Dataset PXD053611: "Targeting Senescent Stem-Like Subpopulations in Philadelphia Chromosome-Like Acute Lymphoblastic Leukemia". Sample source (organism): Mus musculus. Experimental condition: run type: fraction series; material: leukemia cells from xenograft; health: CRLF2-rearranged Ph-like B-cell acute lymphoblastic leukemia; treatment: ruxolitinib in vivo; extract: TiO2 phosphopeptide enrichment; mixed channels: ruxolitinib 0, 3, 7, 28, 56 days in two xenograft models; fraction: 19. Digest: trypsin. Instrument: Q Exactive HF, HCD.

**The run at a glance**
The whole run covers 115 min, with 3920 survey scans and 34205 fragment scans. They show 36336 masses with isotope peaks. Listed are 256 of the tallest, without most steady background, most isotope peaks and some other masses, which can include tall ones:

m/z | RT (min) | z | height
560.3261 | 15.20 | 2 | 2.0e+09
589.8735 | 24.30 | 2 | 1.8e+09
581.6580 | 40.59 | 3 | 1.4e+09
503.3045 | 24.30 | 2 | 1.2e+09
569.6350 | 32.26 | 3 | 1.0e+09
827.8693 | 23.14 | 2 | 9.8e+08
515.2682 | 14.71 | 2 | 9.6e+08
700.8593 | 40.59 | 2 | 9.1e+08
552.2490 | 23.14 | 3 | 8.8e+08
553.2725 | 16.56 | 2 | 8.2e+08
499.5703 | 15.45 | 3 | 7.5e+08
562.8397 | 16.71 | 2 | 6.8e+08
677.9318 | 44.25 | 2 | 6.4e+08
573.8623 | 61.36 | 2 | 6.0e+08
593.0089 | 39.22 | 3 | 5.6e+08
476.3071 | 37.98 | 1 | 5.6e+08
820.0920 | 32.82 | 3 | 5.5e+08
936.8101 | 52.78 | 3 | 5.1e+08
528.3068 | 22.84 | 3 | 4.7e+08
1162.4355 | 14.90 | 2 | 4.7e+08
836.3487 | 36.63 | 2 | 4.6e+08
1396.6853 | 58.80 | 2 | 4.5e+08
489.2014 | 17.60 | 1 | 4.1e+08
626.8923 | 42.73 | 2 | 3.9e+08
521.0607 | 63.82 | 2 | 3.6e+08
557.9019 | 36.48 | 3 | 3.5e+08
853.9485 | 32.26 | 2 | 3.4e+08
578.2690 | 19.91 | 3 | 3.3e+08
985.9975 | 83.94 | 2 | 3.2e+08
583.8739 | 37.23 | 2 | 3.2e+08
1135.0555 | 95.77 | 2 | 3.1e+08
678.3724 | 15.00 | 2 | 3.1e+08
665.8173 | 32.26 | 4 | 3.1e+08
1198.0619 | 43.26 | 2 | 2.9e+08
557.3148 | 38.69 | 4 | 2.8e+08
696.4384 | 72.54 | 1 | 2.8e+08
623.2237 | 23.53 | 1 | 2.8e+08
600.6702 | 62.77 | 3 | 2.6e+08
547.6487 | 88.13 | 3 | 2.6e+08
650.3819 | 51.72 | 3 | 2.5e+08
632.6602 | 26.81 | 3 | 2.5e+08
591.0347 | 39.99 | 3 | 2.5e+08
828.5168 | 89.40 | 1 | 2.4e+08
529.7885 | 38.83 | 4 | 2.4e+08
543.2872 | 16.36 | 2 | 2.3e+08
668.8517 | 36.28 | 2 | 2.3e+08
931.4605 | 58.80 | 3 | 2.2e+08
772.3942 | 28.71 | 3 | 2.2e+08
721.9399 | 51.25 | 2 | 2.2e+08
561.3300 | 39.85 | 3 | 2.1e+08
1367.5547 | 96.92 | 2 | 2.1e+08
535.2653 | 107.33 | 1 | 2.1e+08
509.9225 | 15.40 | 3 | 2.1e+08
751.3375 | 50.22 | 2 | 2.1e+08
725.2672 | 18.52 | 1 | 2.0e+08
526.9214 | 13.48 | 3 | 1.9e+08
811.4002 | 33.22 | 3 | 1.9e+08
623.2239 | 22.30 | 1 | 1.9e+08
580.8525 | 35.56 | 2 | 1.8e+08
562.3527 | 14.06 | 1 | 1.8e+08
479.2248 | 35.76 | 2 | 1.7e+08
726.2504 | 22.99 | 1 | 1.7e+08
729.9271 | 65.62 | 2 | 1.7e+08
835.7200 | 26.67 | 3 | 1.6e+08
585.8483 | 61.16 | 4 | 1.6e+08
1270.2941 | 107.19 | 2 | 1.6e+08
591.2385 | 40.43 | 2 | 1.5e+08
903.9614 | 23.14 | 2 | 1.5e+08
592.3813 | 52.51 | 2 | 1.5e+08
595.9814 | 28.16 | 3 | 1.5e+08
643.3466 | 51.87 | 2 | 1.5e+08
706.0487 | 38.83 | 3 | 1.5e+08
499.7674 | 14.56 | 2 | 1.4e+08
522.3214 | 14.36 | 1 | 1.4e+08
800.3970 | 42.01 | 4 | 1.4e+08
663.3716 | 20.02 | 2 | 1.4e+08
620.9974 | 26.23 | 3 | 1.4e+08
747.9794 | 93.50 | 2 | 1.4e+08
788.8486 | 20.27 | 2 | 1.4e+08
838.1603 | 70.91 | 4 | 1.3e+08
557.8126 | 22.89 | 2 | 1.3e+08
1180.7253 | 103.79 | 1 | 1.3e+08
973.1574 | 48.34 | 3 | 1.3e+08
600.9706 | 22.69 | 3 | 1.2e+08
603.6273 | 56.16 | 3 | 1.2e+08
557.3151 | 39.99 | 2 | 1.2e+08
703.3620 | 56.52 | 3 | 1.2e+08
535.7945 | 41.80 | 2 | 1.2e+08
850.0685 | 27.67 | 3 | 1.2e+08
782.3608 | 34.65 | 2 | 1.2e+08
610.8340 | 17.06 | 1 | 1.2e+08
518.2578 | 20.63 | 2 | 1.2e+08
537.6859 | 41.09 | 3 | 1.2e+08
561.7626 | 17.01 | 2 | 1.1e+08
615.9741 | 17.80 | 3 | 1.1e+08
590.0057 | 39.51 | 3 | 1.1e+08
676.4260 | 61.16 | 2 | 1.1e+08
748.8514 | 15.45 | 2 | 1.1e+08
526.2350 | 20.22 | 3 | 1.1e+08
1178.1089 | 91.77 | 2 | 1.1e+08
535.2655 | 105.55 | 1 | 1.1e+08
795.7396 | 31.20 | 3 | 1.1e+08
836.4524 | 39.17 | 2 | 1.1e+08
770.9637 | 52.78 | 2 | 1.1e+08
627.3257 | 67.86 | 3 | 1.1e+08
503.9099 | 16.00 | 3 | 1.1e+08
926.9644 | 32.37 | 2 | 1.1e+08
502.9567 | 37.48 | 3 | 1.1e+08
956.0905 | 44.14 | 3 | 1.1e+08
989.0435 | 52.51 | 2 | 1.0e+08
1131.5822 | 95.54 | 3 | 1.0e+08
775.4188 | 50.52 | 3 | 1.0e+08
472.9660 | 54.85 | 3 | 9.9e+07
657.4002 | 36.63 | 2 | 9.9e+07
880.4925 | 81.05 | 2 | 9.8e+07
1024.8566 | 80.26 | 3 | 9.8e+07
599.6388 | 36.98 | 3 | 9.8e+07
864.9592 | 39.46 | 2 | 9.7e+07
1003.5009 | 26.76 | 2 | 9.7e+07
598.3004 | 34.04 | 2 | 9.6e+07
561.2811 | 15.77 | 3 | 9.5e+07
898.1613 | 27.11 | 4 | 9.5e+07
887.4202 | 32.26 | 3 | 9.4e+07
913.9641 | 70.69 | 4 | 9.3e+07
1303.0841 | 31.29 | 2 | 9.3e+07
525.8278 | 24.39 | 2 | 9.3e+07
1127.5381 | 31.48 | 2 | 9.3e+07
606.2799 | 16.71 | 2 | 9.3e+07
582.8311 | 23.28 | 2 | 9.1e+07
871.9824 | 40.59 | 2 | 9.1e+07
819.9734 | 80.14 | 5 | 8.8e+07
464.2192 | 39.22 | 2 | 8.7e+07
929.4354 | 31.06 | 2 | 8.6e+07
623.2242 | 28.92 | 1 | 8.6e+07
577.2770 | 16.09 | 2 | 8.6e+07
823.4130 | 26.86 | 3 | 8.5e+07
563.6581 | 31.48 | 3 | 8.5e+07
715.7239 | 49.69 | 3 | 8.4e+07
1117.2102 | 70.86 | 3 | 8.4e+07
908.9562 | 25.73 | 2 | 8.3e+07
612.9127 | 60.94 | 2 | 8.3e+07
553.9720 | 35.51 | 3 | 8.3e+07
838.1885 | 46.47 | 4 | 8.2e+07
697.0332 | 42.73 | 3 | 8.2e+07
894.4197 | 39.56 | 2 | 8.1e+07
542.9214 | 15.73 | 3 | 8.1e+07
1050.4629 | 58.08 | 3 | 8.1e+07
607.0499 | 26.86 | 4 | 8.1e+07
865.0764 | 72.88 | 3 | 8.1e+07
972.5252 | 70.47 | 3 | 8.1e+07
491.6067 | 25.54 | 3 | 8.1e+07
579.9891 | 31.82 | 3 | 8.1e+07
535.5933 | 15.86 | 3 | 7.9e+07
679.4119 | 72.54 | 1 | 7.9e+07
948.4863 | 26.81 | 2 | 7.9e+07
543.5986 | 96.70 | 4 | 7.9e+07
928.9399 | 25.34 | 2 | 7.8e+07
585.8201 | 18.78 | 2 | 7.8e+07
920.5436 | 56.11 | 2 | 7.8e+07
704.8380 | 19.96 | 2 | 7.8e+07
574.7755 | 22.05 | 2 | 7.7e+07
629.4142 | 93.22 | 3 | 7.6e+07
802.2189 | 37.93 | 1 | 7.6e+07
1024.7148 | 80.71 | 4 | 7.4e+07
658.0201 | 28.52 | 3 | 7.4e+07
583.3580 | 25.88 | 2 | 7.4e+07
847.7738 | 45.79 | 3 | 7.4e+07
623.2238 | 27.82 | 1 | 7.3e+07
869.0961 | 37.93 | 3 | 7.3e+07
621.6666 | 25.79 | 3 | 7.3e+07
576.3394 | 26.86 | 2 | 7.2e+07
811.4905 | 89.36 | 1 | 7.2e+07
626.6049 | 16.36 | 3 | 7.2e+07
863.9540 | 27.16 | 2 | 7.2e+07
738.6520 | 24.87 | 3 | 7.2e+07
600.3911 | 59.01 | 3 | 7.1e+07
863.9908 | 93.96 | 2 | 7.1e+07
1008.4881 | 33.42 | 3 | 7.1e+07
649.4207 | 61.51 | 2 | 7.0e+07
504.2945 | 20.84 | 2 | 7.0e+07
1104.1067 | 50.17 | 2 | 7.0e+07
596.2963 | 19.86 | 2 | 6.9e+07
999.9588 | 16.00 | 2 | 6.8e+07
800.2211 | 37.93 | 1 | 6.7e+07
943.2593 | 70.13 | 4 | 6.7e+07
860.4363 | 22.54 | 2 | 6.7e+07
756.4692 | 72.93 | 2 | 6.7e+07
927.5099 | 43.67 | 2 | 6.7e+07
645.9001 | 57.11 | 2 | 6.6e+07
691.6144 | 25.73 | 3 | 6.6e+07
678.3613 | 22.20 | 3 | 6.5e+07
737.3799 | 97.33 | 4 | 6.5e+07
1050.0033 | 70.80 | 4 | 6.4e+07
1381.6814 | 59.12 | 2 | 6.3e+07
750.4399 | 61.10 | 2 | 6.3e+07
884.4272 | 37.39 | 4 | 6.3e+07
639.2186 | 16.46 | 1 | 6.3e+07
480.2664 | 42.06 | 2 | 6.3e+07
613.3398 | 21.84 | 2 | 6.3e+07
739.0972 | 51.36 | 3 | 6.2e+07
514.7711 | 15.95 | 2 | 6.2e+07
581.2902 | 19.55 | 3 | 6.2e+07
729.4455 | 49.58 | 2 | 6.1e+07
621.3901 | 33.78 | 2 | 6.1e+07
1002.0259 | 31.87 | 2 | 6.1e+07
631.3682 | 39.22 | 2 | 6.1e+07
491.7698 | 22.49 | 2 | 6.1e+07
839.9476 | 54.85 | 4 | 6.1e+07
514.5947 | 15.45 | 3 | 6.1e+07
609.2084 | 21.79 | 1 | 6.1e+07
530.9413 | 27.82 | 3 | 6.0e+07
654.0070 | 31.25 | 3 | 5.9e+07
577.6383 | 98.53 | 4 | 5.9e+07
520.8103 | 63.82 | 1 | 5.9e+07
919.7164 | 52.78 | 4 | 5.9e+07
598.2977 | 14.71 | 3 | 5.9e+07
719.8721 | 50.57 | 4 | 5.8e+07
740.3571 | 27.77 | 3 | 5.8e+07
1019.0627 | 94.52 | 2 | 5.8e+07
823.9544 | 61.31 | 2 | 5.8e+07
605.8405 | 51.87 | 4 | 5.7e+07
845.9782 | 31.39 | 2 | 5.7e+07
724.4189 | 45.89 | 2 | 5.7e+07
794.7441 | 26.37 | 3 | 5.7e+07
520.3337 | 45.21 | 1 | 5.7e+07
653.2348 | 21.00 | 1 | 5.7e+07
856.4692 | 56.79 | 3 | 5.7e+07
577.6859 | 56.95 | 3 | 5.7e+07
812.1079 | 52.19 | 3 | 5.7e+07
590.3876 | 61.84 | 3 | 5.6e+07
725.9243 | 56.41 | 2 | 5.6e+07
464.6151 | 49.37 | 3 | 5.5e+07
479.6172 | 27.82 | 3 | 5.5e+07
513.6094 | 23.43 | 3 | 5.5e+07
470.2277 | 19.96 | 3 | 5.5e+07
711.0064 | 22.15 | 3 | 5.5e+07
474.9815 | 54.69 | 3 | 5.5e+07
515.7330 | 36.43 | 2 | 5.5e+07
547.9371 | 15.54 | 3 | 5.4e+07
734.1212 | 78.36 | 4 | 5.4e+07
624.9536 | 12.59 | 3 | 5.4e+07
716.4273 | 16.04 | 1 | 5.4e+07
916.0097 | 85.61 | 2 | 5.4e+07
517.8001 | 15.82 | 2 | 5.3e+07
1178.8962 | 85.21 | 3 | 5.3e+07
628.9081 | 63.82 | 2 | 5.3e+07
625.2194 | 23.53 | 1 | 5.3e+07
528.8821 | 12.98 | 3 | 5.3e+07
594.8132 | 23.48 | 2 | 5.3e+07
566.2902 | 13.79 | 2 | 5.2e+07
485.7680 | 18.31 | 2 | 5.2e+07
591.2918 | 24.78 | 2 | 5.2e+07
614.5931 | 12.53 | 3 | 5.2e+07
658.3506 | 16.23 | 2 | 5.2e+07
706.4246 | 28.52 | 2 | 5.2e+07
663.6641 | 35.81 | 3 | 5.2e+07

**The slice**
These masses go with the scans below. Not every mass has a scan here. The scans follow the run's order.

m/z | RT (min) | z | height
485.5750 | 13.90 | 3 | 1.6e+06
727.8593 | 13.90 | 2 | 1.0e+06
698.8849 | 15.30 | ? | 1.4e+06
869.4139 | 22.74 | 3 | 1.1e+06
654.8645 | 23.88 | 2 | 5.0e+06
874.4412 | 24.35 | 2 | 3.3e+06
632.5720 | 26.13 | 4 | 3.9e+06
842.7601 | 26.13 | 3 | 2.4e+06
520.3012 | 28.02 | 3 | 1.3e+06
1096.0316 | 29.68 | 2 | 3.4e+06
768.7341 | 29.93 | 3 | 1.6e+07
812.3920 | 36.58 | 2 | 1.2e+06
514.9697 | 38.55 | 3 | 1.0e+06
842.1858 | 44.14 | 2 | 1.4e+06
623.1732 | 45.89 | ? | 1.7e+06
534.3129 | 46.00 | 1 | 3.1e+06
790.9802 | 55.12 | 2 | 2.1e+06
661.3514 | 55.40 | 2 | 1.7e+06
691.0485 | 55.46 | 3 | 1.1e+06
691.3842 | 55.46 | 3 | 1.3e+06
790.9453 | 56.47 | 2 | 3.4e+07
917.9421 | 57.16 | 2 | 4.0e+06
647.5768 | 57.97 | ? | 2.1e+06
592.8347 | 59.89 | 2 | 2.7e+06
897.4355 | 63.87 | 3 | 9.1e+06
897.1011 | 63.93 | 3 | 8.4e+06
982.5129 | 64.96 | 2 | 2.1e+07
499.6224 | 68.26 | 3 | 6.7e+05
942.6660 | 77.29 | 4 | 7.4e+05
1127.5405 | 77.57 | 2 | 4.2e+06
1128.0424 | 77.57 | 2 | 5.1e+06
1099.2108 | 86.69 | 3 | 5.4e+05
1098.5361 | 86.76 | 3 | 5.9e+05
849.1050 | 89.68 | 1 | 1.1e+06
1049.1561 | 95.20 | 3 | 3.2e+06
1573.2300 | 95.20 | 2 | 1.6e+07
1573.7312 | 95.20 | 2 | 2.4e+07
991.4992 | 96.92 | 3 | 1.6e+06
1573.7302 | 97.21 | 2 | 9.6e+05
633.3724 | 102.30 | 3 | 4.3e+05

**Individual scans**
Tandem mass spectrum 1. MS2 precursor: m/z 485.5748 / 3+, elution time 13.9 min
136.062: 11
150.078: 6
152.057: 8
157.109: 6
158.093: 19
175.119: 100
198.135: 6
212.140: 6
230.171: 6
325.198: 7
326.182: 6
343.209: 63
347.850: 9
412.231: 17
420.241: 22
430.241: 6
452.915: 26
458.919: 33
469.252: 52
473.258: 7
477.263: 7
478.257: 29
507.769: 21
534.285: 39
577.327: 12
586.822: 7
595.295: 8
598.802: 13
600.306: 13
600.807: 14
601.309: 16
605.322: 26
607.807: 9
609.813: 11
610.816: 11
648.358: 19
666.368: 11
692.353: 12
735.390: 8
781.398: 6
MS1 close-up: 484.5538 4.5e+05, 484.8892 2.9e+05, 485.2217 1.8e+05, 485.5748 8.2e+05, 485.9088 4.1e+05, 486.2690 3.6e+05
What each peak is:
157.109,y1-H2O
158.093,y1-NH3
175.119,y1
325.198,y3-H2O
326.182,y3-NH3
343.209,y3
412.231,y4-H3PO4
420.241,b1
452.915,precursor-H3PO4+++
469.252,y10-H3PO4++
473.258,b7++
477.263,b2
507.769,b8-H3PO4++
534.285,b3
577.327,a4
605.322,b4
692.353,b5
Sequence: [TMTpro]-DGGASPRS[Phospho]PAR 90%; or [TMTpro]-DGGAS[Phospho]PRSPAR 10%
Same sequence; the site is what is uncertain.

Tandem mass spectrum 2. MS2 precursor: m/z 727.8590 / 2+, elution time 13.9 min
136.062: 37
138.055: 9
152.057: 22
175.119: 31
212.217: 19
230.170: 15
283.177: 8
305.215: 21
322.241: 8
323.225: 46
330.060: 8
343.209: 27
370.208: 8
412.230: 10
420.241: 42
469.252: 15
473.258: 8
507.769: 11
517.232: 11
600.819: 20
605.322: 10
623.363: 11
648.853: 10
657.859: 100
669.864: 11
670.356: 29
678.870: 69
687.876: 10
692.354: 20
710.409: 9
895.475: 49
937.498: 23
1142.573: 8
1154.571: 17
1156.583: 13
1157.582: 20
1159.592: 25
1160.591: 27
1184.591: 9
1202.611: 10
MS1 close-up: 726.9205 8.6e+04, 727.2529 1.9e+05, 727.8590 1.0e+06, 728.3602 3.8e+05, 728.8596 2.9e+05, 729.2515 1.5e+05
The same neutral mass as scan 1, at another charge and at about the same time. Recurring here: that scan's b1, b4, b5, b7++, y1 and y3.
What each peak is:
175.119,y1
305.215,intact tag
343.209,y3
412.230,y4-H3PO4
420.241,b1
469.252,y10-H3PO4++
473.258,b7++
507.769,b8-H3PO4++
605.322,b4
678.870,precursor-H3PO4++
692.354,b5
937.498,y10-H3PO4
Sequence: [TMTpro]-DGGASPRS[Phospho]PAR 99%

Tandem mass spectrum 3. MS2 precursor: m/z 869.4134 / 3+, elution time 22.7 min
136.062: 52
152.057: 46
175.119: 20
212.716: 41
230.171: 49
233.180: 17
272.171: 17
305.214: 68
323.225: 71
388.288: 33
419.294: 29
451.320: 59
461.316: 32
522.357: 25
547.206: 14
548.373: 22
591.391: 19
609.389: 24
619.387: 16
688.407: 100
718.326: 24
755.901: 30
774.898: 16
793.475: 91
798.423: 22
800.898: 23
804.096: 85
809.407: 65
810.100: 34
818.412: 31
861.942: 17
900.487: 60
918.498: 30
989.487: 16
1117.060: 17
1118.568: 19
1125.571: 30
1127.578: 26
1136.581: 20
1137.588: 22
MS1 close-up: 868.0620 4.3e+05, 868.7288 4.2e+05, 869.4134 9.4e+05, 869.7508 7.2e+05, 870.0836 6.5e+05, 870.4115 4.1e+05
What each peak is:
305.214,intact tag
451.320,y1
461.316,b1
522.357,y2
591.391,a3
609.389,y3
619.387,b3
688.407,b4-H3PO4
755.901,y11-H3PO4++
774.898,b11-H3PO4++
793.475,y5
861.942,y13-H3PO4++
900.487,b6-H3PO4
Sequence: [TMTpro]-RSAS[Phospho]PDYNRTNS[Phospho]PSSAK[TMTpro] 85%; or [TMTpro]-RSAS[Phospho]PDYNRTNSPS[Phospho]SAK[TMTpro] 10%
Same sequence; the site is what is uncertain.

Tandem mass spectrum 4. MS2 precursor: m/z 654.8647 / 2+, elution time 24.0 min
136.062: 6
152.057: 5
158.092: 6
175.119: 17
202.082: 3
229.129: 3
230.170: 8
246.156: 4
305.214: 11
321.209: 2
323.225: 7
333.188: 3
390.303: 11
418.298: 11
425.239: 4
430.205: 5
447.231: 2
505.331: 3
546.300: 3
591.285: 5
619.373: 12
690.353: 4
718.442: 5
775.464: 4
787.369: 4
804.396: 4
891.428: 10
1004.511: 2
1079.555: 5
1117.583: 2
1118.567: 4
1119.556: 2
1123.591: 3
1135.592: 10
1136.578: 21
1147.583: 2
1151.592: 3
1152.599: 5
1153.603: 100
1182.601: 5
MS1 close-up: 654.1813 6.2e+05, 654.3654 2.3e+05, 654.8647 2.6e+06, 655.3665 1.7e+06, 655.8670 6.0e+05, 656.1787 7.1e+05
What each peak is:
158.092,y1-NH3
175.119,y1
229.129,y2-NH3
246.156,y2
305.214,intact tag
333.188,y3
390.303,a1
418.298,b1
430.205,y4-NH3
447.231,y4
505.331,b2
591.285,y6
619.373,b3
690.353,y7
718.442,b4
775.464,b5
787.369,y8-NH3
804.396,y8
891.428,y9
1117.583,b9-NH3
Sequence: [TMTpro]-ISNVGSNSAR 99%

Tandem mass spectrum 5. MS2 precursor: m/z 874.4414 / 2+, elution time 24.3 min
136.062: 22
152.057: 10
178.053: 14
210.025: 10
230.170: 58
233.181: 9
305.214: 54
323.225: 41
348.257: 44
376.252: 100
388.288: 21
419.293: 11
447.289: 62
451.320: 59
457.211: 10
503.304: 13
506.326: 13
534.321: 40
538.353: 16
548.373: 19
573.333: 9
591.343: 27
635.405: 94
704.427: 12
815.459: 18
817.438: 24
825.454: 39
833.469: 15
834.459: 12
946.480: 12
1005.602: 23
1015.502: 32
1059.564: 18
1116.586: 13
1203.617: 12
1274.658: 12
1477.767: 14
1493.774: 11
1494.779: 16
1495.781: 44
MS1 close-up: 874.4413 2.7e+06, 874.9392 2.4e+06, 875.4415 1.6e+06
What each peak is:
305.214,intact tag
348.257,a1
376.252,b1
419.293,a2
447.289,b2
451.320,y1
506.326,a3
534.321,b3
538.353,y2
573.333,b4-H2O
591.343,b4
635.405,y3
704.427,y4-H3PO4
817.438,b6
825.454,precursor-H3PO4++
833.469,y5-H3PO4
946.480,b7
1015.502,b8-H3PO4
1059.564,y7-H3PO4
1116.586,y8-H3PO4
1203.617,y9-H3PO4
1274.658,y10-H3PO4
Sequence: [TMTpro]-AASGPEES[Phospho]PSK[TMTpro] 99%

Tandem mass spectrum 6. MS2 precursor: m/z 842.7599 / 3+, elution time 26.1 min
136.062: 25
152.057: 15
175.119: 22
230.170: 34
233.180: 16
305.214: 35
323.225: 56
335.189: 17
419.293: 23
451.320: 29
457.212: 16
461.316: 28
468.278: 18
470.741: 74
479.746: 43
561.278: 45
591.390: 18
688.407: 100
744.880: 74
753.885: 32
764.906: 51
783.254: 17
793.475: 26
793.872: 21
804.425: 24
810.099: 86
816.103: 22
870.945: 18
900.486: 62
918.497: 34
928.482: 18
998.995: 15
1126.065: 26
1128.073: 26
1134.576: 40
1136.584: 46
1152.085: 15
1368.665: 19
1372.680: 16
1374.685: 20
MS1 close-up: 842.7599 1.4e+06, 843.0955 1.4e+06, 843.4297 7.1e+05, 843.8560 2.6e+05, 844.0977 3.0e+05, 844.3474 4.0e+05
Compared with scan 3, the neutral mass is about 79.96 Da lighter. Shared peaks include scan 3's b1, y1 and y5.
What each peak is:
305.214,intact tag
451.320,y1
461.316,b1
591.390,a3
688.407,b4-H3PO4
764.906,y11++
793.475,y5
810.099,precursor-H3PO4+++
870.945,y13++
900.486,b6-H3PO4
Sequence: [TMTpro]-RSAS[Phospho]PDYNRTNSPSSAK[TMTpro] 80%; or [TMTpro]-RS[Phospho]ASPDYNRTNSPSSAK[TMTpro] 10%
Same sequence; the site is what is uncertain.

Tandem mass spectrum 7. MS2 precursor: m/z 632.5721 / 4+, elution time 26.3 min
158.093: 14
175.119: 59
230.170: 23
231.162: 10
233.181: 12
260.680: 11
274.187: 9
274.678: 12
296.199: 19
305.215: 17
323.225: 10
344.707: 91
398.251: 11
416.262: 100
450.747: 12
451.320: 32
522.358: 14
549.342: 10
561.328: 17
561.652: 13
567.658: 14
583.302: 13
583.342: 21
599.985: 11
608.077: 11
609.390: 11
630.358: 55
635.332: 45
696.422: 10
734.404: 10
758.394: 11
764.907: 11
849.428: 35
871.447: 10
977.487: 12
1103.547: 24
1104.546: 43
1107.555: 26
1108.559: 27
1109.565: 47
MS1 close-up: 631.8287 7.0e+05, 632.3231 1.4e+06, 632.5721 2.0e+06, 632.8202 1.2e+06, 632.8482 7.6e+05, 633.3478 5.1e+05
What each peak is:
231.162,b1++
274.678,b2++
305.215,intact tag
344.707,b4-H3PO4++
450.747,b6-H3PO4++
451.320,y1
522.358,y2
609.390,y3
696.422,y4
764.907,y11++
Sequence: [TMTpro]-RSAS[Phospho]PDYNRTNSPSSAK[TMTpro] selected as M+1 80%

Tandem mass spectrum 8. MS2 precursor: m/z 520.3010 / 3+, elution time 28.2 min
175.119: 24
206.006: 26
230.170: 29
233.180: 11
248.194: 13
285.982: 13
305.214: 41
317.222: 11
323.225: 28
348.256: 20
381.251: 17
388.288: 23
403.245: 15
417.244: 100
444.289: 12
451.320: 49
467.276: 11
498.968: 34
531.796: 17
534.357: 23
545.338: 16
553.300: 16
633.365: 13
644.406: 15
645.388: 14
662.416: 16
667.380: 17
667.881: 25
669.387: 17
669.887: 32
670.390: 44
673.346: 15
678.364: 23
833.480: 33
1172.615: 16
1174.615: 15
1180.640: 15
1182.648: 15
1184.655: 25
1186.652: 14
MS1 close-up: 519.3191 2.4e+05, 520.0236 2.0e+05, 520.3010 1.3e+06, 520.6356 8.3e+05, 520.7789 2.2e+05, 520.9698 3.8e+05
What each peak is:
305.214,intact tag
417.244,b5++
451.320,y1
498.968,precursor-CH4SO+++
534.357,y2-CH4SO
545.338,b2-NH3
644.406,b3-NH3
662.416,y3-CH4SO
833.480,b5
Sequence: [TMTpro]-RTVGDQM[Oxidation]K[TMTpro] 90%

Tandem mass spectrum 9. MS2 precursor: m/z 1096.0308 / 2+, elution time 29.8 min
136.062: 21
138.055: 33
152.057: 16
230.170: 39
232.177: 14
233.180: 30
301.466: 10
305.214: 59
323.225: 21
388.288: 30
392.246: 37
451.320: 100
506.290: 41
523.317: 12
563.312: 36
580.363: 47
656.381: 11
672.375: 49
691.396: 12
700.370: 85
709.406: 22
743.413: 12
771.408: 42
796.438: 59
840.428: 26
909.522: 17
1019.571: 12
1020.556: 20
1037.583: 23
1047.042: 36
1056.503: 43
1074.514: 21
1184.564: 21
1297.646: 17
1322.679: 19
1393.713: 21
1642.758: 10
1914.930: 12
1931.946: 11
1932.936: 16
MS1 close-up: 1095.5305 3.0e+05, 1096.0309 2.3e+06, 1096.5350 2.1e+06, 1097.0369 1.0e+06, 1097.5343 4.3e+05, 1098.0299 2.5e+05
What each peak is:
305.214,intact tag
392.246,b1
451.320,y1
506.290,b2
563.312,b3
580.363,y2
672.375,a4
691.396,y3-H2O
700.370,b4
709.406,y3
796.438,y4
909.522,y5
1019.571,y6-H2O
1020.556,y6-NH3
1037.583,y6
1047.042,precursor-H3PO4++
1056.503,b8-H3PO4
1184.564,b9-H3PO4
1297.646,b10-H3PO4
1393.713,y10-H3PO4
1642.758,b13-H3PO4
Sequence: [TMTpro]-SNGHTS[Phospho]ADQLSEEK[TMTpro] 65%; or [TMTpro]-SNGHT[Phospho]SADQLSEEK[TMTpro] 30%
Same sequence; the site is what is uncertain.

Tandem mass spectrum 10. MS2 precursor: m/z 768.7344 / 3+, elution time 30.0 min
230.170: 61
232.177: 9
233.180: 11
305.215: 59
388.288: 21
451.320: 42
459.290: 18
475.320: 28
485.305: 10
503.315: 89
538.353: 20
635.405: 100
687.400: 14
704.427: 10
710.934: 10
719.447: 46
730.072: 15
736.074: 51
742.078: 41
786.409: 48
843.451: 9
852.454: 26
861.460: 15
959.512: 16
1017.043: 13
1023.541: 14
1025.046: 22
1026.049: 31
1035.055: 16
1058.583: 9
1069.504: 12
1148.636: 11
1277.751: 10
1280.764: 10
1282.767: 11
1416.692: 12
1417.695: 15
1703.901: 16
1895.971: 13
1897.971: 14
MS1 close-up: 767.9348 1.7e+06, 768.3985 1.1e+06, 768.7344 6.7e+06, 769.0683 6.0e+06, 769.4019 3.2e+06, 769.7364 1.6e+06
What each peak is:
305.215,intact tag
451.320,y1
475.320,a2
485.305,b2-H2O
503.315,b2
538.353,y2
635.405,y3
687.400,b4
704.427,y4-H3PO4
736.074,precursor-H3PO4+++
786.409,b14-H3PO4++
852.454,y15-H3PO4++
959.512,b7
1058.583,b8
1148.636,y9-H3PO4
1703.901,y15-H3PO4
Sequence: [TMTpro]-PTPSGTNVGSSGRS[Phospho]PSK[TMTpro] 95%

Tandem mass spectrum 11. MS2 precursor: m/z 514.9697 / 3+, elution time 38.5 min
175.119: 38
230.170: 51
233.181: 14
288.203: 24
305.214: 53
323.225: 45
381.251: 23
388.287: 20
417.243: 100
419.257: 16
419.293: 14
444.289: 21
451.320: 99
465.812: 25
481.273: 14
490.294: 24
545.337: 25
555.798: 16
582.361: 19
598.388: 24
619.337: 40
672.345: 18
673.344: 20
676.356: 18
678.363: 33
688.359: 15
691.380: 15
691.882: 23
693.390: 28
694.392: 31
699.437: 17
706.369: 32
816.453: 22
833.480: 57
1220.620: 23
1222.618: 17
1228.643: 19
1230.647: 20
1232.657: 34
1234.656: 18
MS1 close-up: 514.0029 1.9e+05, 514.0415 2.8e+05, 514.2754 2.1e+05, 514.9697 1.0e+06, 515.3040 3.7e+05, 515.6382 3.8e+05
Compared with scan 8, this peptide measures about 15.99 Da lighter. Recurring here: that scan's b5, b5++ and y1.
What each peak is:
305.214,intact tag
417.243,b5++
451.320,y1
481.273,b6++
545.337,b2-NH3
582.361,y2
693.390,y3-NH3
816.453,b5-NH3
833.480,b5
Sequence: [TMTpro]-RTVGDQMK[TMTpro] 90%

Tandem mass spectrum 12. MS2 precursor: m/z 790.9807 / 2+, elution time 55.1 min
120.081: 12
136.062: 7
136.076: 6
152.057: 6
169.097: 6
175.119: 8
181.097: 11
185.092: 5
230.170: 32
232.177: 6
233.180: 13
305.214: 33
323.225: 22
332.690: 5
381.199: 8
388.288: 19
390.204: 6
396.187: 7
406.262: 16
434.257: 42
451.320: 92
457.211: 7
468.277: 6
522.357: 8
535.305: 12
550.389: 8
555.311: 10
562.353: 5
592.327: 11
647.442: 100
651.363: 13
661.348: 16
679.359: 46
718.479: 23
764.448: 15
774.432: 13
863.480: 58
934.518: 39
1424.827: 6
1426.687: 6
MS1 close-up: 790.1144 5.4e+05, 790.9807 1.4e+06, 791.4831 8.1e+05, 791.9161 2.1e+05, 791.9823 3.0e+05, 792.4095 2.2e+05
What each peak is:
169.097,int AP
305.214,intact tag
406.262,a1
434.257,b1
451.320,y1
535.305,b2
550.389,y2
592.327,b3
647.442,y3
651.363,a4
661.348,b4-H2O
679.359,b4
718.479,y4
774.432,b5-H2O
863.480,b6
934.518,b7
Sequence: [TMTpro]-ETGSIAAPVK[TMTpro] 99%

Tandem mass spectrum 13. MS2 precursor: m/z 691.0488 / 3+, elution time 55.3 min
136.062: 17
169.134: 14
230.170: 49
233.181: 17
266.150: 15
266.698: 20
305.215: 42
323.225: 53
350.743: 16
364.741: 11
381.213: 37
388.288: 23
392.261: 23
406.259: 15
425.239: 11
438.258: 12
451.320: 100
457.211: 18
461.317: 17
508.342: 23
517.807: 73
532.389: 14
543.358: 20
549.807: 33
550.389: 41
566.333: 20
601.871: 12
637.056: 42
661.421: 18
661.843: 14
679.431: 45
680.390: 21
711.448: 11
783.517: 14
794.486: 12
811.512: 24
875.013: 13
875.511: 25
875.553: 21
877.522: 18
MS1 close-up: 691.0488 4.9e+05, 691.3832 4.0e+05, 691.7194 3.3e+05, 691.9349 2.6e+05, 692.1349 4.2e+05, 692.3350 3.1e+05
What each peak is:
305.215,intact tag
364.741,b4++
425.239,int PVEV
438.258,b5++
451.320,y1
461.317,b1
532.389,a2
543.358,b2-NH3
549.807,b8-H3PO4++
550.389,y2
661.421,y3-H2O
679.431,y3
711.448,b4-NH3
811.512,b5-CH4SO
875.511,b5
875.553,y5
Sequence: [TMTpro]-RVPAM[Oxidation]PGS[Phospho]PVEVK[TMTpro] 99%

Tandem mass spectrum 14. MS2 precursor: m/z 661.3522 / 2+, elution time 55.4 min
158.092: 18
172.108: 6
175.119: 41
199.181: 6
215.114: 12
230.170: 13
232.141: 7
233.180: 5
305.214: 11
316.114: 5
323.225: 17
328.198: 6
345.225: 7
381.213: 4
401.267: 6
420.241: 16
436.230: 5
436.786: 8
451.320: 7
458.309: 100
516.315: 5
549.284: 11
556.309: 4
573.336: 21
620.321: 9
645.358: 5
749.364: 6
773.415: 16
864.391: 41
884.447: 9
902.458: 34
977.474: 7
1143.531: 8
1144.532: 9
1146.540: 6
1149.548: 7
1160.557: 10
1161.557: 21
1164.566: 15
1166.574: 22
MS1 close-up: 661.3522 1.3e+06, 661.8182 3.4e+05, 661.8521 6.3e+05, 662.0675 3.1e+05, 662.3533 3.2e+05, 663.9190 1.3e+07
What each peak is:
158.092,y1-NH3
175.119,y1
215.114,y2-NH3
232.141,y2
305.214,intact tag
316.114,int AED
328.198,y3-NH3
345.225,y3
420.241,b1
458.309,y4
549.284,b2
556.309,y5-NH3
573.336,y5
620.321,b3
749.364,b4
773.415,y7
864.391,b5
884.447,y8-H2O
902.458,y8
977.474,b6
Sequence: [TMTpro]-DEAEDLLGR 99%

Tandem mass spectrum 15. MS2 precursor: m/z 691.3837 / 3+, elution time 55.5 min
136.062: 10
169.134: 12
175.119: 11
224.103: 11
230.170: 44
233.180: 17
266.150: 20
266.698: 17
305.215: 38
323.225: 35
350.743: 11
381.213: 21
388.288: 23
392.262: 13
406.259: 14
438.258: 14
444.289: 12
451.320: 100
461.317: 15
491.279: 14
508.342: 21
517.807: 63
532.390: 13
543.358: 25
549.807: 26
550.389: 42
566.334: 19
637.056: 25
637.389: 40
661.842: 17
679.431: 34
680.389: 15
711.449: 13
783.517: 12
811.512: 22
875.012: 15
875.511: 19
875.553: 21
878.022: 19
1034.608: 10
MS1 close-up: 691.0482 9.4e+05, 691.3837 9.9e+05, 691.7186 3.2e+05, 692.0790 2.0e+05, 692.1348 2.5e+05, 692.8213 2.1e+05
What each peak is:
305.215,intact tag
438.258,b5++
451.320,y1
461.317,b1
532.390,a2
543.358,b2-NH3
549.807,b8-H3PO4++
550.389,y2
679.431,y3
711.449,b4-NH3
811.512,b5-CH4SO
875.511,b5
875.553,y5
Sequence: [TMTpro]-RVPAM[Oxidation]PGS[Phospho]PVEVK[TMTpro] selected as M+1 95%

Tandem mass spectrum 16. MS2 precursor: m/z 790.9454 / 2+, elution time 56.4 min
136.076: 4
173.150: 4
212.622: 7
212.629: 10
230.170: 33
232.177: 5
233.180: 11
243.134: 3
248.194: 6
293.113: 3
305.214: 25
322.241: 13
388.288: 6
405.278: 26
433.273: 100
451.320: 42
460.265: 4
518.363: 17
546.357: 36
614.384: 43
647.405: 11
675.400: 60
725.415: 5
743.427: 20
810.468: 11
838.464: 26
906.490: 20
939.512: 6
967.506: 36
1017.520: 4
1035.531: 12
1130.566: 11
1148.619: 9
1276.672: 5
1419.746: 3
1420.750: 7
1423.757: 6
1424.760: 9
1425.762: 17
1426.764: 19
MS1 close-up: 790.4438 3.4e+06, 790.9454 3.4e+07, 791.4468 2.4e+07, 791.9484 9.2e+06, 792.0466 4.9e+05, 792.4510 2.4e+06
What each peak is:
136.076,immonium Y
243.134,int IE
293.113,int EY
305.214,intact tag
405.278,a1
433.273,b1
451.320,y1
518.363,a2
546.357,b2
614.384,y2
647.405,a3
675.400,b3
725.415,y3-H2O
743.427,y3
810.468,a4
838.464,b4
906.490,y4
939.512,a5
967.506,b5
1017.520,y5-H2O
1035.531,y5
1130.566,b6
1148.619,y6
Sequence: [TMTpro]-QIEYEYK[TMTpro] 99%

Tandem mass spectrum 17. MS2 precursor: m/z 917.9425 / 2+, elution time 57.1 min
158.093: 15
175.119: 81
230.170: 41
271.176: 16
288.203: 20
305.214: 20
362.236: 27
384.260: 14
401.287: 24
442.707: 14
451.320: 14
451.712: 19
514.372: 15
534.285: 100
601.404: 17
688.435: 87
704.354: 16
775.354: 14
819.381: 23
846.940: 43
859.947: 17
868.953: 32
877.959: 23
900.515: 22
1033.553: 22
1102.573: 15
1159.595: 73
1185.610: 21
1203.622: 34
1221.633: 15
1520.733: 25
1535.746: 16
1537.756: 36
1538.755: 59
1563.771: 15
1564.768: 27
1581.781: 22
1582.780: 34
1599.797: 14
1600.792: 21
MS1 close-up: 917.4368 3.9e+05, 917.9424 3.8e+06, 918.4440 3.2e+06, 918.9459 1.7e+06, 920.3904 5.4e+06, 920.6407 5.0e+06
What each peak is:
158.093,y1-NH3
175.119,y1
271.176,y2-NH3
288.203,y2
305.214,intact tag
362.236,b1
384.260,y3-NH3
401.287,y3
514.372,y4
534.285,b3
601.404,y5
688.435,y6
704.354,b5-H3PO4
819.381,b6-H3PO4
868.953,precursor-H3PO4++
900.515,y8-H2O
1033.553,y9
1102.573,y10-H3PO4
1203.622,y11-H3PO4
Sequence: [TMTpro]-GGDTS[Phospho]DTESSIIIR 65%; or [TMTpro]-GGDTSDT[Phospho]ESSIIIR 30%
Same sequence; the site is what is uncertain.

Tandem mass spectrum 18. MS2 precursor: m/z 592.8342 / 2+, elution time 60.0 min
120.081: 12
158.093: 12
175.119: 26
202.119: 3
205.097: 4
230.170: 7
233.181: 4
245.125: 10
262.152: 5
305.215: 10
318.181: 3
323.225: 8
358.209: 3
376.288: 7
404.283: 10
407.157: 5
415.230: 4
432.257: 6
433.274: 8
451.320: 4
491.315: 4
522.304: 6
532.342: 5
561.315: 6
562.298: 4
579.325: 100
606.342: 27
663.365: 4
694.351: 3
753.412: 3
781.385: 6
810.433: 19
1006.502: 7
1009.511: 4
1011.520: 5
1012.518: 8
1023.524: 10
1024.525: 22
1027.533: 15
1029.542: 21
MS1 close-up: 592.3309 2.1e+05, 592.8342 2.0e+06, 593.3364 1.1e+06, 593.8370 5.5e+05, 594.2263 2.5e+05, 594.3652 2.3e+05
What each peak is:
120.081,immonium F
158.093,y1-NH3
175.119,y1
205.097,int FG
245.125,y2-NH3
262.152,y2
305.215,intact tag
318.181,int FGL
358.209,y3-NH3
376.288,a1
404.283,b1
407.157,int SDFG
415.230,y4-NH3
432.257,y4
491.315,b2
561.315,y5-H2O
562.298,y5-NH3
579.325,y5
606.342,b3
694.351,y6
753.412,b4
781.385,y7
810.433,b5
Sequence: [TMTpro]-VSDFGLSR 99%

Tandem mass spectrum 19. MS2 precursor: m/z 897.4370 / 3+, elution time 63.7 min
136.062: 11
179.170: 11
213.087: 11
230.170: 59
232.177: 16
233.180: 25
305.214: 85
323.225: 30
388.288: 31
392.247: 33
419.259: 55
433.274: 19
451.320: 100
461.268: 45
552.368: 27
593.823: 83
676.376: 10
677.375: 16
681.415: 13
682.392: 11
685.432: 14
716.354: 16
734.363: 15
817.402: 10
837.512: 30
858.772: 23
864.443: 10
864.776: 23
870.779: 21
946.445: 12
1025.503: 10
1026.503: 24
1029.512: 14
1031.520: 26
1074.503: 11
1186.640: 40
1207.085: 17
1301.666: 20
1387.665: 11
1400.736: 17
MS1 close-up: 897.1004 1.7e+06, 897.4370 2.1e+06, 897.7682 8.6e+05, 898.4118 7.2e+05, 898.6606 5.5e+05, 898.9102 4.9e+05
What each peak is:
305.214,intact tag
392.247,b1
419.259,y4++
451.320,y1
461.268,b2-H3PO4
552.368,y2
593.823,y7++
681.415,y3
734.363,b5-H3PO4
837.512,y4
864.443,precursor-H3PO4+++
864.776,precursor-H3PO4+++ isotope
1186.640,y7
1301.666,y8
1400.736,y9
Sequence: [TMTpro]-SS[Phospho]GSETEQVVDFSDRETK[TMTpro] selected as M+1 50%; or [TMTpro]-SSGS[Phospho]ETEQVVDFSDRETK[TMTpro] selected as M+1 40%; or [TMTpro]-SSGSET[Phospho]EQVVDFSDRETK[TMTpro] selected as M+1 5%
Same sequence; the site is what is uncertain.

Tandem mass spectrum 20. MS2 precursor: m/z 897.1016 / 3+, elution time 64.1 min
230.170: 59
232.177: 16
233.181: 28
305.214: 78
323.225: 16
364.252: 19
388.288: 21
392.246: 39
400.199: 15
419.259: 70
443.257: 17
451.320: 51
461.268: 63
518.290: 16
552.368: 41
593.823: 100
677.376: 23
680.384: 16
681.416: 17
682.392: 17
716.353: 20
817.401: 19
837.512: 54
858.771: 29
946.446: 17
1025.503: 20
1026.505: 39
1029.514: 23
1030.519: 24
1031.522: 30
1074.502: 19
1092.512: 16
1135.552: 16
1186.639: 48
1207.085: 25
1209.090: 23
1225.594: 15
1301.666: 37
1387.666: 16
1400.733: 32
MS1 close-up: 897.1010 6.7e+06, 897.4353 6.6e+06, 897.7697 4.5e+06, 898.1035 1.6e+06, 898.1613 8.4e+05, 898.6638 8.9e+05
What each peak is:
305.214,intact tag
364.252,a1
392.246,b1
419.259,y4++
451.320,y1
461.268,b2-H3PO4
518.290,b3-H3PO4
552.368,y2
593.823,y7++
681.416,y3
837.512,y4
1092.512,b8-H3PO4
1186.639,y7
1301.666,y8
1400.733,y9
Sequence: [TMTpro]-SS[Phospho]GSETEQVVDFSDRETK[TMTpro] 45%; or [TMTpro]-SSGS[Phospho]ETEQVVDFSDRETK[TMTpro] 35%; or [TMTpro]-SSGSET[Phospho]EQVVDFSDRETK[TMTpro] 10%; or [TMTpro]-S[Phospho]SGSETEQVVDFSDRETK[TMTpro] 5%
Same sequence; the site is what is uncertain.

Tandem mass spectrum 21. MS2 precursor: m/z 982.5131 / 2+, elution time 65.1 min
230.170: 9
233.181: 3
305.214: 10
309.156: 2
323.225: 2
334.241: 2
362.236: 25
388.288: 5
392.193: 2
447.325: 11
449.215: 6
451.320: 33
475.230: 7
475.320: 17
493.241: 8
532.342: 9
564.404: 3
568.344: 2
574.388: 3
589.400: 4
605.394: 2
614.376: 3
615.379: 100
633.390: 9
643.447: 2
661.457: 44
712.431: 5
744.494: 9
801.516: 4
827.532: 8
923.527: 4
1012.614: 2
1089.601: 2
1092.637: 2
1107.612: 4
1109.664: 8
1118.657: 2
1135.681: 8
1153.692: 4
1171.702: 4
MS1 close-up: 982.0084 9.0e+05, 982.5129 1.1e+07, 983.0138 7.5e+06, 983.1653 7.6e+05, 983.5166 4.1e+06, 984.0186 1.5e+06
What each peak is:
305.214,intact tag
309.156,int PPN
334.241,a1
362.236,b1
447.325,a2
451.320,y1
475.320,b2
532.342,b3
564.404,y2
615.379,b4-H3PO4
643.447,y3-H2O
661.457,y3
712.431,b5-H3PO4
744.494,y4-H3PO4
923.527,b7-H3PO4
1153.692,y8-H3PO4
Sequence: [TMTpro]-GIGT[Phospho]PPNTT[Phospho]PIK[TMTpro] 95%

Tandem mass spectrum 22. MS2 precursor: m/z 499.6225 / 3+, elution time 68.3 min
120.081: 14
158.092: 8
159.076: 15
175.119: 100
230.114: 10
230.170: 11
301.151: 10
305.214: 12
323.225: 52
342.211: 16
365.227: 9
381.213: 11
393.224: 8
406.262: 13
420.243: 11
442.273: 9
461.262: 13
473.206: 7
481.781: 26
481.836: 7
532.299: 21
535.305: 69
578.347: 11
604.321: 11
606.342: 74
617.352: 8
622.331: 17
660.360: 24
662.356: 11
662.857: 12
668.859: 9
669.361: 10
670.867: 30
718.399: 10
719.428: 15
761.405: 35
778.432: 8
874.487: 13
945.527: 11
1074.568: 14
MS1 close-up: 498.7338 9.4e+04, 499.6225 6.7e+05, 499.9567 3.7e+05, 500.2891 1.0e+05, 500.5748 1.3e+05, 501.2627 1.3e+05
What each peak is:
120.081,immonium F
158.092,y1-NH3
175.119,y1
230.114,int TQ
301.151,int TQA
305.214,intact tag
406.262,b1
461.262,y3-NH3
481.781,y8++
532.299,y4-NH3
535.305,b2
578.347,a3
606.342,b3
660.360,y5-NH3
719.428,b4
761.405,y6-NH3
778.432,y6
874.487,y7-NH3
945.527,y8-NH3
1074.568,y9-NH3
Sequence: [TMTpro]-TEALTQAFRR 99%

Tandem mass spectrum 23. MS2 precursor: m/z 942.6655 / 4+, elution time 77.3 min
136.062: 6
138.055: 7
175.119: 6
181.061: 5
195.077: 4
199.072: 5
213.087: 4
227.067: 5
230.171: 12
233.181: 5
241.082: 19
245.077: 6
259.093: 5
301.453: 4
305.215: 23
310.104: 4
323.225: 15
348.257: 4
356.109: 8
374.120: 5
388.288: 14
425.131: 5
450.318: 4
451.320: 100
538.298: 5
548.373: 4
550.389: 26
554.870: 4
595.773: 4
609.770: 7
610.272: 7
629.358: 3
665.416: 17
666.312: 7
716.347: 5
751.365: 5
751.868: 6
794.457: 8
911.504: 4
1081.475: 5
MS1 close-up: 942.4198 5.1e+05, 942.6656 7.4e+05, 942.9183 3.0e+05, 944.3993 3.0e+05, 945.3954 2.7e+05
What each peak is: none made
Sequence: no reliable match

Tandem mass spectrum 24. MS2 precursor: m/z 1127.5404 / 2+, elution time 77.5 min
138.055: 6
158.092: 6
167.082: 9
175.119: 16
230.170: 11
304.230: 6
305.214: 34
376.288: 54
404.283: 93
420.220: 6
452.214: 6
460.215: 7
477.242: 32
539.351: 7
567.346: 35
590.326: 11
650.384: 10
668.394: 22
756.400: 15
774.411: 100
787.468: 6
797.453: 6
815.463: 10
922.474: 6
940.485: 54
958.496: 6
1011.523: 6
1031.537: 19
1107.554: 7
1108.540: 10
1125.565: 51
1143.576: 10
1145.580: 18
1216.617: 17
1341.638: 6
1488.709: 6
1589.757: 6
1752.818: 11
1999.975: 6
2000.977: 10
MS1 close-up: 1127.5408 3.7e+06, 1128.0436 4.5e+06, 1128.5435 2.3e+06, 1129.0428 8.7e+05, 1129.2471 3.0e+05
What each peak is:
158.092,y1-NH3
175.119,y1
305.214,intact tag
376.288,a1
404.283,b1
420.220,y4
460.215,y5-NH3
477.242,y5
539.351,a2
567.346,b2
590.326,y6
650.384,b3-H2O
668.394,b3
756.400,y8-H2O
774.411,y8
787.468,a4
797.453,b4-H2O
815.463,b4
940.485,y10-H3PO4
1011.523,y11-H3PO4
1031.537,b6
1125.565,y12-H3PO4
1145.580,b7
1216.617,b8
1341.638,y14-H3PO4
1488.709,y15-H3PO4
1589.757,y16-H3PO4
1752.818,y17-H3PO4
Sequence: [TMTpro]-VYTFTDNAPS[Phospho]PSIGSASR 98%

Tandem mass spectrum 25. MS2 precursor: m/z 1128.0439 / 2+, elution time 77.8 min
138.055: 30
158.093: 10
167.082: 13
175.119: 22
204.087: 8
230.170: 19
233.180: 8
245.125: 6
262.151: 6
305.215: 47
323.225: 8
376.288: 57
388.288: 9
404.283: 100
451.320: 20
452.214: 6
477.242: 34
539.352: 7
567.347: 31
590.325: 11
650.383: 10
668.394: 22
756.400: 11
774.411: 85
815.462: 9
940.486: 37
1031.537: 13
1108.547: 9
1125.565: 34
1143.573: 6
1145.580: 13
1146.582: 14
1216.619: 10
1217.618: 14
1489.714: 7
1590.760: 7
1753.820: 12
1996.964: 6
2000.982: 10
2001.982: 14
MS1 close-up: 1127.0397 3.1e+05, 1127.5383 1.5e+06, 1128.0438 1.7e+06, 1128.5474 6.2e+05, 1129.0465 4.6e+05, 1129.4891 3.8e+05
What each peak is:
158.093,y1-NH3
175.119,y1
245.125,y2-NH3
262.151,y2
305.215,intact tag
376.288,a1
404.283,b1
477.242,y5
539.352,a2
567.347,b2
590.325,y6
650.383,b3-H2O
668.394,b3
756.400,y8-H2O
774.411,y8
815.462,b4
940.486,y10-H3PO4
1031.537,b6
1125.565,y12-H3PO4
1145.580,b7
1146.582,b7 isotope
1216.619,b8
1217.618,b8 isotope
Sequence: [TMTpro]-VYTFTDNAPS[Phospho]PSIGSASR selected as M+1 98%

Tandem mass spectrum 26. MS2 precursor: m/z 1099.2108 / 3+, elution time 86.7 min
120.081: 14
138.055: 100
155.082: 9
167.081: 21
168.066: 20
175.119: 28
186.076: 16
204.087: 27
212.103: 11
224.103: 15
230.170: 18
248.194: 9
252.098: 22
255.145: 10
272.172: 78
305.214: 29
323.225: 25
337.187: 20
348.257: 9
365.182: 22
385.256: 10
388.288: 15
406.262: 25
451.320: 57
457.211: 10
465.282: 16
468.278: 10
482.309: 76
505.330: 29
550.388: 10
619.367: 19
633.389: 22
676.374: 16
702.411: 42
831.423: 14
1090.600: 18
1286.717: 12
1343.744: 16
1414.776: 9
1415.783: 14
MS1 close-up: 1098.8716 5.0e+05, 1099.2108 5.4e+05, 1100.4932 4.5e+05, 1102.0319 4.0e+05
What each peak is:
175.119,y1
305.214,intact tag
385.256,y3
406.262,b1
465.282,y4-NH3
482.309,y4
505.330,b2
619.367,y5
633.389,b3
702.411,b4-H3PO4
1090.600,y10-CH4SO
1286.717,y12-CH4SO
1343.744,y13-CH4SO
1414.776,y14-CH4SO
1415.783,y14-CH4SO isotope
Sequence: [TMTpro]-TVQS[Phospho]PNSSVPS[Phospho]PGLAGPVTM[Oxidation]TSVHPPIR selected as M+2 30%; or [TMTpro]-TVQS[Phospho]PNSSVPSPGLAGPVTM[Oxidation]TS[Phospho]VHPPIR selected as M+2 15%; or [TMTpro]-TVQS[Phospho]PNSS[Phospho]VPSPGLAGPVTM[Oxidation]TSVHPPIR selected as M+2 10%; or [TMTpro]-TVQS[Phospho]PNSSVPSPGLAGPVTM[Oxidation]T[Phospho]SVHPPIR selected as M+2 10%
Same sequence; the site is what is uncertain.

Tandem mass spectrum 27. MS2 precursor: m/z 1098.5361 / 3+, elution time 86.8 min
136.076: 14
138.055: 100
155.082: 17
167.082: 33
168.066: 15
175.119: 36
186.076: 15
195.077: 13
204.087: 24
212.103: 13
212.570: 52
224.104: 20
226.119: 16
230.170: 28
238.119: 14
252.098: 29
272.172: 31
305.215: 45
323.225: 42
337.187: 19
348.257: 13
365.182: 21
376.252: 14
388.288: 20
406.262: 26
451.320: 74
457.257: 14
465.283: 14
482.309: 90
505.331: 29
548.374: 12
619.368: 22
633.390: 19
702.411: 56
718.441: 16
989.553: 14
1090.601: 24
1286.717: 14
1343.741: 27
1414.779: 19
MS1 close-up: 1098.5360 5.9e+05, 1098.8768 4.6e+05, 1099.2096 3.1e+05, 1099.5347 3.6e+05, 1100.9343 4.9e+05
What each peak is:
175.119,y1
226.119,int AGP
305.215,intact tag
406.262,b1
465.283,y4-NH3
482.309,y4
505.331,b2
619.368,y5
633.390,b3
702.411,b4-H3PO4
718.441,y6
989.553,y9-CH4SO
1090.601,y10-CH4SO
1286.717,y12-CH4SO
1343.741,y13-CH4SO
1414.779,y14-CH4SO
Sequence: [TMTpro]-TVQS[Phospho]PNSSVPS[Phospho]PGLAGPVTM[Oxidation]TSVHPPIR 35%; or [TMTpro]-TVQS[Phospho]PNSSVPSPGLAGPVTM[Oxidation]TS[Phospho]VHPPIR 15%; or [TMTpro]-TVQS[Phospho]PNSS[Phospho]VPSPGLAGPVTM[Oxidation]TSVHPPIR 10%; or [TMTpro]-TVQS[Phospho]PNS[Phospho]SVPSPGLAGPVTM[Oxidation]TSVHPPIR 10%
Same sequence; the site is what is uncertain.

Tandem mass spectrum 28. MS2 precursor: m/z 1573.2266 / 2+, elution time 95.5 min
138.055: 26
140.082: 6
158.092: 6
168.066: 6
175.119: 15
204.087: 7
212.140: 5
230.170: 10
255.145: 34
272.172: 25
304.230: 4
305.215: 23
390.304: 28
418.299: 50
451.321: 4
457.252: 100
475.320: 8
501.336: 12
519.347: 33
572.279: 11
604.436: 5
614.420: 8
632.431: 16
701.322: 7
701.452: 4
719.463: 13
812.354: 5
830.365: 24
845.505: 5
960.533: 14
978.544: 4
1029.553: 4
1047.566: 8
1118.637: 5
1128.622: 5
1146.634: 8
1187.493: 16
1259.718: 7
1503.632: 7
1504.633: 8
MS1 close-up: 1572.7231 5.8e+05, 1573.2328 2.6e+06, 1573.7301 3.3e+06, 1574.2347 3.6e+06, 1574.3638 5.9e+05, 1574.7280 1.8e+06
What each peak is:
158.092,y1-NH3
175.119,y1
255.145,y2-NH3
272.172,y2
305.215,intact tag
390.304,a1
418.299,b1
457.252,y4
501.336,b2-H2O
519.347,b2
572.279,y5
604.436,a3
614.420,b3-H2O
632.431,b3
701.322,y6
701.452,b4-H2O
719.463,b4
812.354,y7-H2O
830.365,y7
845.505,b6-H2O
960.533,b7-H2O
978.544,b7
1047.566,b8-H3PO4
1146.634,b9-H3PO4
1187.493,y11
1259.718,b10-H3PO4
1503.632,y14
1504.633,y14 isotope
Sequence: [TMTpro]-LTLSGSDS[Phospho]VILGDTTNGANDEEDGQPR 90%; or [TMTpro]-LTLSGS[Phospho]DSVILGDTTNGANDEEDGQPR 10%
Same sequence; the site is what is uncertain.

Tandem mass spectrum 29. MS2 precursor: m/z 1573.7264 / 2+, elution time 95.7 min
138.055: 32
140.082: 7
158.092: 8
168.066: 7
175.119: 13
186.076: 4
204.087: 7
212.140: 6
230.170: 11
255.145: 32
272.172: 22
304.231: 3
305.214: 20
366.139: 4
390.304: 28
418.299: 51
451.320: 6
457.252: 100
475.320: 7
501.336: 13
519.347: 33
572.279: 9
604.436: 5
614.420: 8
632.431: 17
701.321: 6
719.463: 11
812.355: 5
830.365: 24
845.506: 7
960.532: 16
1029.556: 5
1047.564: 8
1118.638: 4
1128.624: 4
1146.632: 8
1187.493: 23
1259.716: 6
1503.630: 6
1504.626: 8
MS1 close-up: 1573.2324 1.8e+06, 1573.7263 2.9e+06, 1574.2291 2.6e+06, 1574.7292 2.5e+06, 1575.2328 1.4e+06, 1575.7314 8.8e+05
What each peak is:
158.092,y1-NH3
175.119,y1
255.145,y2-NH3
272.172,y2
305.214,intact tag
390.304,a1
418.299,b1
457.252,y4
501.336,b2-H2O
519.347,b2
572.279,y5
604.436,a3
614.420,b3-H2O
632.431,b3
701.321,y6
719.463,b4
812.355,y7-H2O
830.365,y7
845.506,b6-H3PO4
960.532,b7-H3PO4
1047.564,b8-H3PO4
1146.632,b9-H3PO4
1187.493,y11
1259.716,b10-H3PO4
1503.630,y14
1504.626,y14 isotope
Sequence: [TMTpro]-LTLSGS[Phospho]DSVILGDTTNGANDEEDGQPR selected as M+1 80%; or [TMTpro]-LTLSGSDS[Phospho]VILGDTTNGANDEEDGQPR selected as M+1 15%
Same sequence; the site is what is uncertain.

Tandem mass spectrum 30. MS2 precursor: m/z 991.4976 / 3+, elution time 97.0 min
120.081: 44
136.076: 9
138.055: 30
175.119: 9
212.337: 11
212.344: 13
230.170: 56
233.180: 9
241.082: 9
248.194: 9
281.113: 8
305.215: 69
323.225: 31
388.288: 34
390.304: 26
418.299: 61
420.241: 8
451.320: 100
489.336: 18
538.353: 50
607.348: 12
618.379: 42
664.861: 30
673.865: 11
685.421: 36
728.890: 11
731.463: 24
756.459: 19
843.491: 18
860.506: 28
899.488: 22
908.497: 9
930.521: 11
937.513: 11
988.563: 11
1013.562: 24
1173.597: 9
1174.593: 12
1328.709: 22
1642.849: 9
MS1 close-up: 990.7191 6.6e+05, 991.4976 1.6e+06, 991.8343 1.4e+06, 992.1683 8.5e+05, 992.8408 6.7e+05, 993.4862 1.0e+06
What each peak is:
120.081,immonium F
305.215,intact tag
390.304,a1
418.299,b1
451.320,y1
489.336,b2
538.353,y2
607.348,b8-H3PO4++
618.379,b3
664.861,b9-H3PO4++
685.421,y3
728.890,b10-H3PO4++
731.463,b4
756.459,y4
843.491,y5
860.506,b5
899.488,b13-H3PO4++
930.521,y6
988.563,b6
1013.562,y7-CH4SO
1328.709,b9-H3PO4
Sequence: [TMTpro]-LAELEQRS[Phospho]DQLLDM[Oxidation]SSAFSK[TMTpro] 90%

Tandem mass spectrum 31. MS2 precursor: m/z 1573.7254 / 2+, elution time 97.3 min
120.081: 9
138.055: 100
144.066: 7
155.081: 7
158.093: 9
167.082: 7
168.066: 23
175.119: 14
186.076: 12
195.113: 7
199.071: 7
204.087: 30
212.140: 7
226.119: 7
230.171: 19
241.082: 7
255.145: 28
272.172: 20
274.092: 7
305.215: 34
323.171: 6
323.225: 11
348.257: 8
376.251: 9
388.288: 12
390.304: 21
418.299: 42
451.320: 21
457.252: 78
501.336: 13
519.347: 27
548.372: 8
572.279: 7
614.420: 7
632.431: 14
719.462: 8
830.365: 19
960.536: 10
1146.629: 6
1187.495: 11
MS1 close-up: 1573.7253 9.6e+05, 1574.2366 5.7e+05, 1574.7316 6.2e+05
Compared with scan 28, the neutral mass is about 1.00 Da heavier. The peaks in common include that scan's b3, b4, y1, y2, y4, y5, y7 and y11.
What each peak is:
158.093,y1-NH3
175.119,y1
226.119,int QP
255.145,y2-NH3
272.172,y2
305.215,intact tag
390.304,a1
418.299,b1
457.252,y4
501.336,b2-H2O
519.347,b2
572.279,y5
614.420,b3-H2O
632.431,b3
719.462,b4
830.365,y7
960.536,b7-H3PO4
1146.629,b9-H3PO4
1187.495,y11
Sequence: [TMTpro]-LTLSGS[Phospho]DSVILGDTTN[Deamidated]GANDEEDGQPR 75%; or [TMTpro]-LTLSGS[Phospho]DSVILGDTTNGANDEEDGQPR selected as M+1 10%
The extra dalton could be deamidation or an isotope peak.

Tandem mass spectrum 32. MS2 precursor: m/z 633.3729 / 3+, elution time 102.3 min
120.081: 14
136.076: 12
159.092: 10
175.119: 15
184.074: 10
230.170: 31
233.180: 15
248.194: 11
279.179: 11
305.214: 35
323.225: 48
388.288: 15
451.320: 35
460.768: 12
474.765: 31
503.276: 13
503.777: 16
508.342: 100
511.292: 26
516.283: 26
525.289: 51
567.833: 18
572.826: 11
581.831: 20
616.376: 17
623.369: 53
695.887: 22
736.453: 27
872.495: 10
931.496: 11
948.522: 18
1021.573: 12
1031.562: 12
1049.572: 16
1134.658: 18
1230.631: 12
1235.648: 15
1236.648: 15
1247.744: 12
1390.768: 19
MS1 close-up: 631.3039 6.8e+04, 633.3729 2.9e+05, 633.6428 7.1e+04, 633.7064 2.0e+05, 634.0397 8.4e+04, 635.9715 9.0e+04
What each peak is:
159.092,immonium W
305.214,intact tag
451.320,y1
474.765,b5++
508.342,y2
516.283,b6-H2O++
525.289,b6++
572.826,b7-H2O++
581.831,b7++
616.376,b3-NH3
623.369,y3
695.887,b9++
736.453,y4
931.496,b5-NH3
948.522,b5
1021.573,a6
1031.562,b6-H2O
1049.572,b6
1390.768,b9
Sequence: [TMTpro]-RATWETILDGK[TMTpro] 99%

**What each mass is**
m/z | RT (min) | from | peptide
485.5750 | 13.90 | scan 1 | [TMTpro]-DGGASPRS[Phospho]PAR (site uncertain)
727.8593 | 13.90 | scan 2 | [TMTpro]-DGGASPRS[Phospho]PAR
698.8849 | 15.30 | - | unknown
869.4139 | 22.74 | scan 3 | [TMTpro]-RSAS[Phospho]PDYNRTNS[Phospho]PSSAK[TMTpro] (site uncertain)
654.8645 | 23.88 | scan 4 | [TMTpro]-ISNVGSNSAR
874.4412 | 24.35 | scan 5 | [TMTpro]-AASGPEES[Phospho]PSK[TMTpro]
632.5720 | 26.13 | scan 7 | [TMTpro]-RSAS[Phospho]PDYNRTNSPSSAK[TMTpro] selected as M+1 (uncertain)
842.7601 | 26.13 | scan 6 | [TMTpro]-RSAS[Phospho]PDYNRTNSPSSAK[TMTpro] (site uncertain)
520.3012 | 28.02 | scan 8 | [TMTpro]-RTVGDQM[Oxidation]K[TMTpro]
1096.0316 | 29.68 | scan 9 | [TMTpro]-SNGHTS[Phospho]ADQLSEEK[TMTpro] (site uncertain)
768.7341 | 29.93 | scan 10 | [TMTpro]-PTPSGTNVGSSGRS[Phospho]PSK[TMTpro]
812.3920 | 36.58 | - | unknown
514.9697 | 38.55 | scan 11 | [TMTpro]-RTVGDQMK[TMTpro]
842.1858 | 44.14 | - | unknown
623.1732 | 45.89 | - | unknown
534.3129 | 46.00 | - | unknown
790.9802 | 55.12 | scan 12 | [TMTpro]-ETGSIAAPVK[TMTpro]
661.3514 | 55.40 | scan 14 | [TMTpro]-DEAEDLLGR
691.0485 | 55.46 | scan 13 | [TMTpro]-RVPAM[Oxidation]PGS[Phospho]PVEVK[TMTpro]
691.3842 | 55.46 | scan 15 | [TMTpro]-RVPAM[Oxidation]PGS[Phospho]PVEVK[TMTpro] selected as M+1
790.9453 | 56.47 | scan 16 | [TMTpro]-QIEYEYK[TMTpro]
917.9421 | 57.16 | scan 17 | [TMTpro]-GGDTS[Phospho]DTESSIIIR (site uncertain)
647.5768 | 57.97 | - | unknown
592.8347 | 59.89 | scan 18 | [TMTpro]-VSDFGLSR
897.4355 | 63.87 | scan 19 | [TMTpro]-SS[Phospho]GSETEQVVDFSDRETK[TMTpro] selected as M+1 (site uncertain)
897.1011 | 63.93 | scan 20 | [TMTpro]-SS[Phospho]GSETEQVVDFSDRETK[TMTpro] (site uncertain)
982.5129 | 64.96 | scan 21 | [TMTpro]-GIGT[Phospho]PPNTT[Phospho]PIK[TMTpro]
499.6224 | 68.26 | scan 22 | [TMTpro]-TEALTQAFRR
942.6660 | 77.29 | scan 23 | unknown
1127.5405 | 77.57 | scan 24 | [TMTpro]-VYTFTDNAPS[Phospho]PSIGSASR
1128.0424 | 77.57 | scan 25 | [TMTpro]-VYTFTDNAPS[Phospho]PSIGSASR selected as M+1
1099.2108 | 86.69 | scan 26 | [TMTpro]-TVQS[Phospho]PNSSVPS[Phospho]PGLAGPVTM[Oxidation]TSVHPPIR selected as M+2 (only a guess)
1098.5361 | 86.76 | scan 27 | [TMTpro]-TVQS[Phospho]PNSSVPS[Phospho]PGLAGPVTM[Oxidation]TSVHPPIR (only a guess)
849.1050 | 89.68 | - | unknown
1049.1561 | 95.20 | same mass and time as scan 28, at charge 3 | [TMTpro]-LTLSGSDS[Phospho]VILGDTTNGANDEEDGQPR (site uncertain)
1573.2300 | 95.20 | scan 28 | [TMTpro]-LTLSGSDS[Phospho]VILGDTTNGANDEEDGQPR (site uncertain)
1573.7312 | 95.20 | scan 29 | [TMTpro]-LTLSGS[Phospho]DSVILGDTTNGANDEEDGQPR selected as M+1 (site uncertain)
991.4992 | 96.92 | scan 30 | [TMTpro]-LAELEQRS[Phospho]DQLLDM[Oxidation]SSAFSK[TMTpro]
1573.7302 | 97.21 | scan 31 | [TMTpro]-LTLSGS[Phospho]DSVILGDTTN[Deamidated]GANDEEDGQPR (uncertain)
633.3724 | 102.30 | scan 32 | [TMTpro]-RATWETILDGK[TMTpro]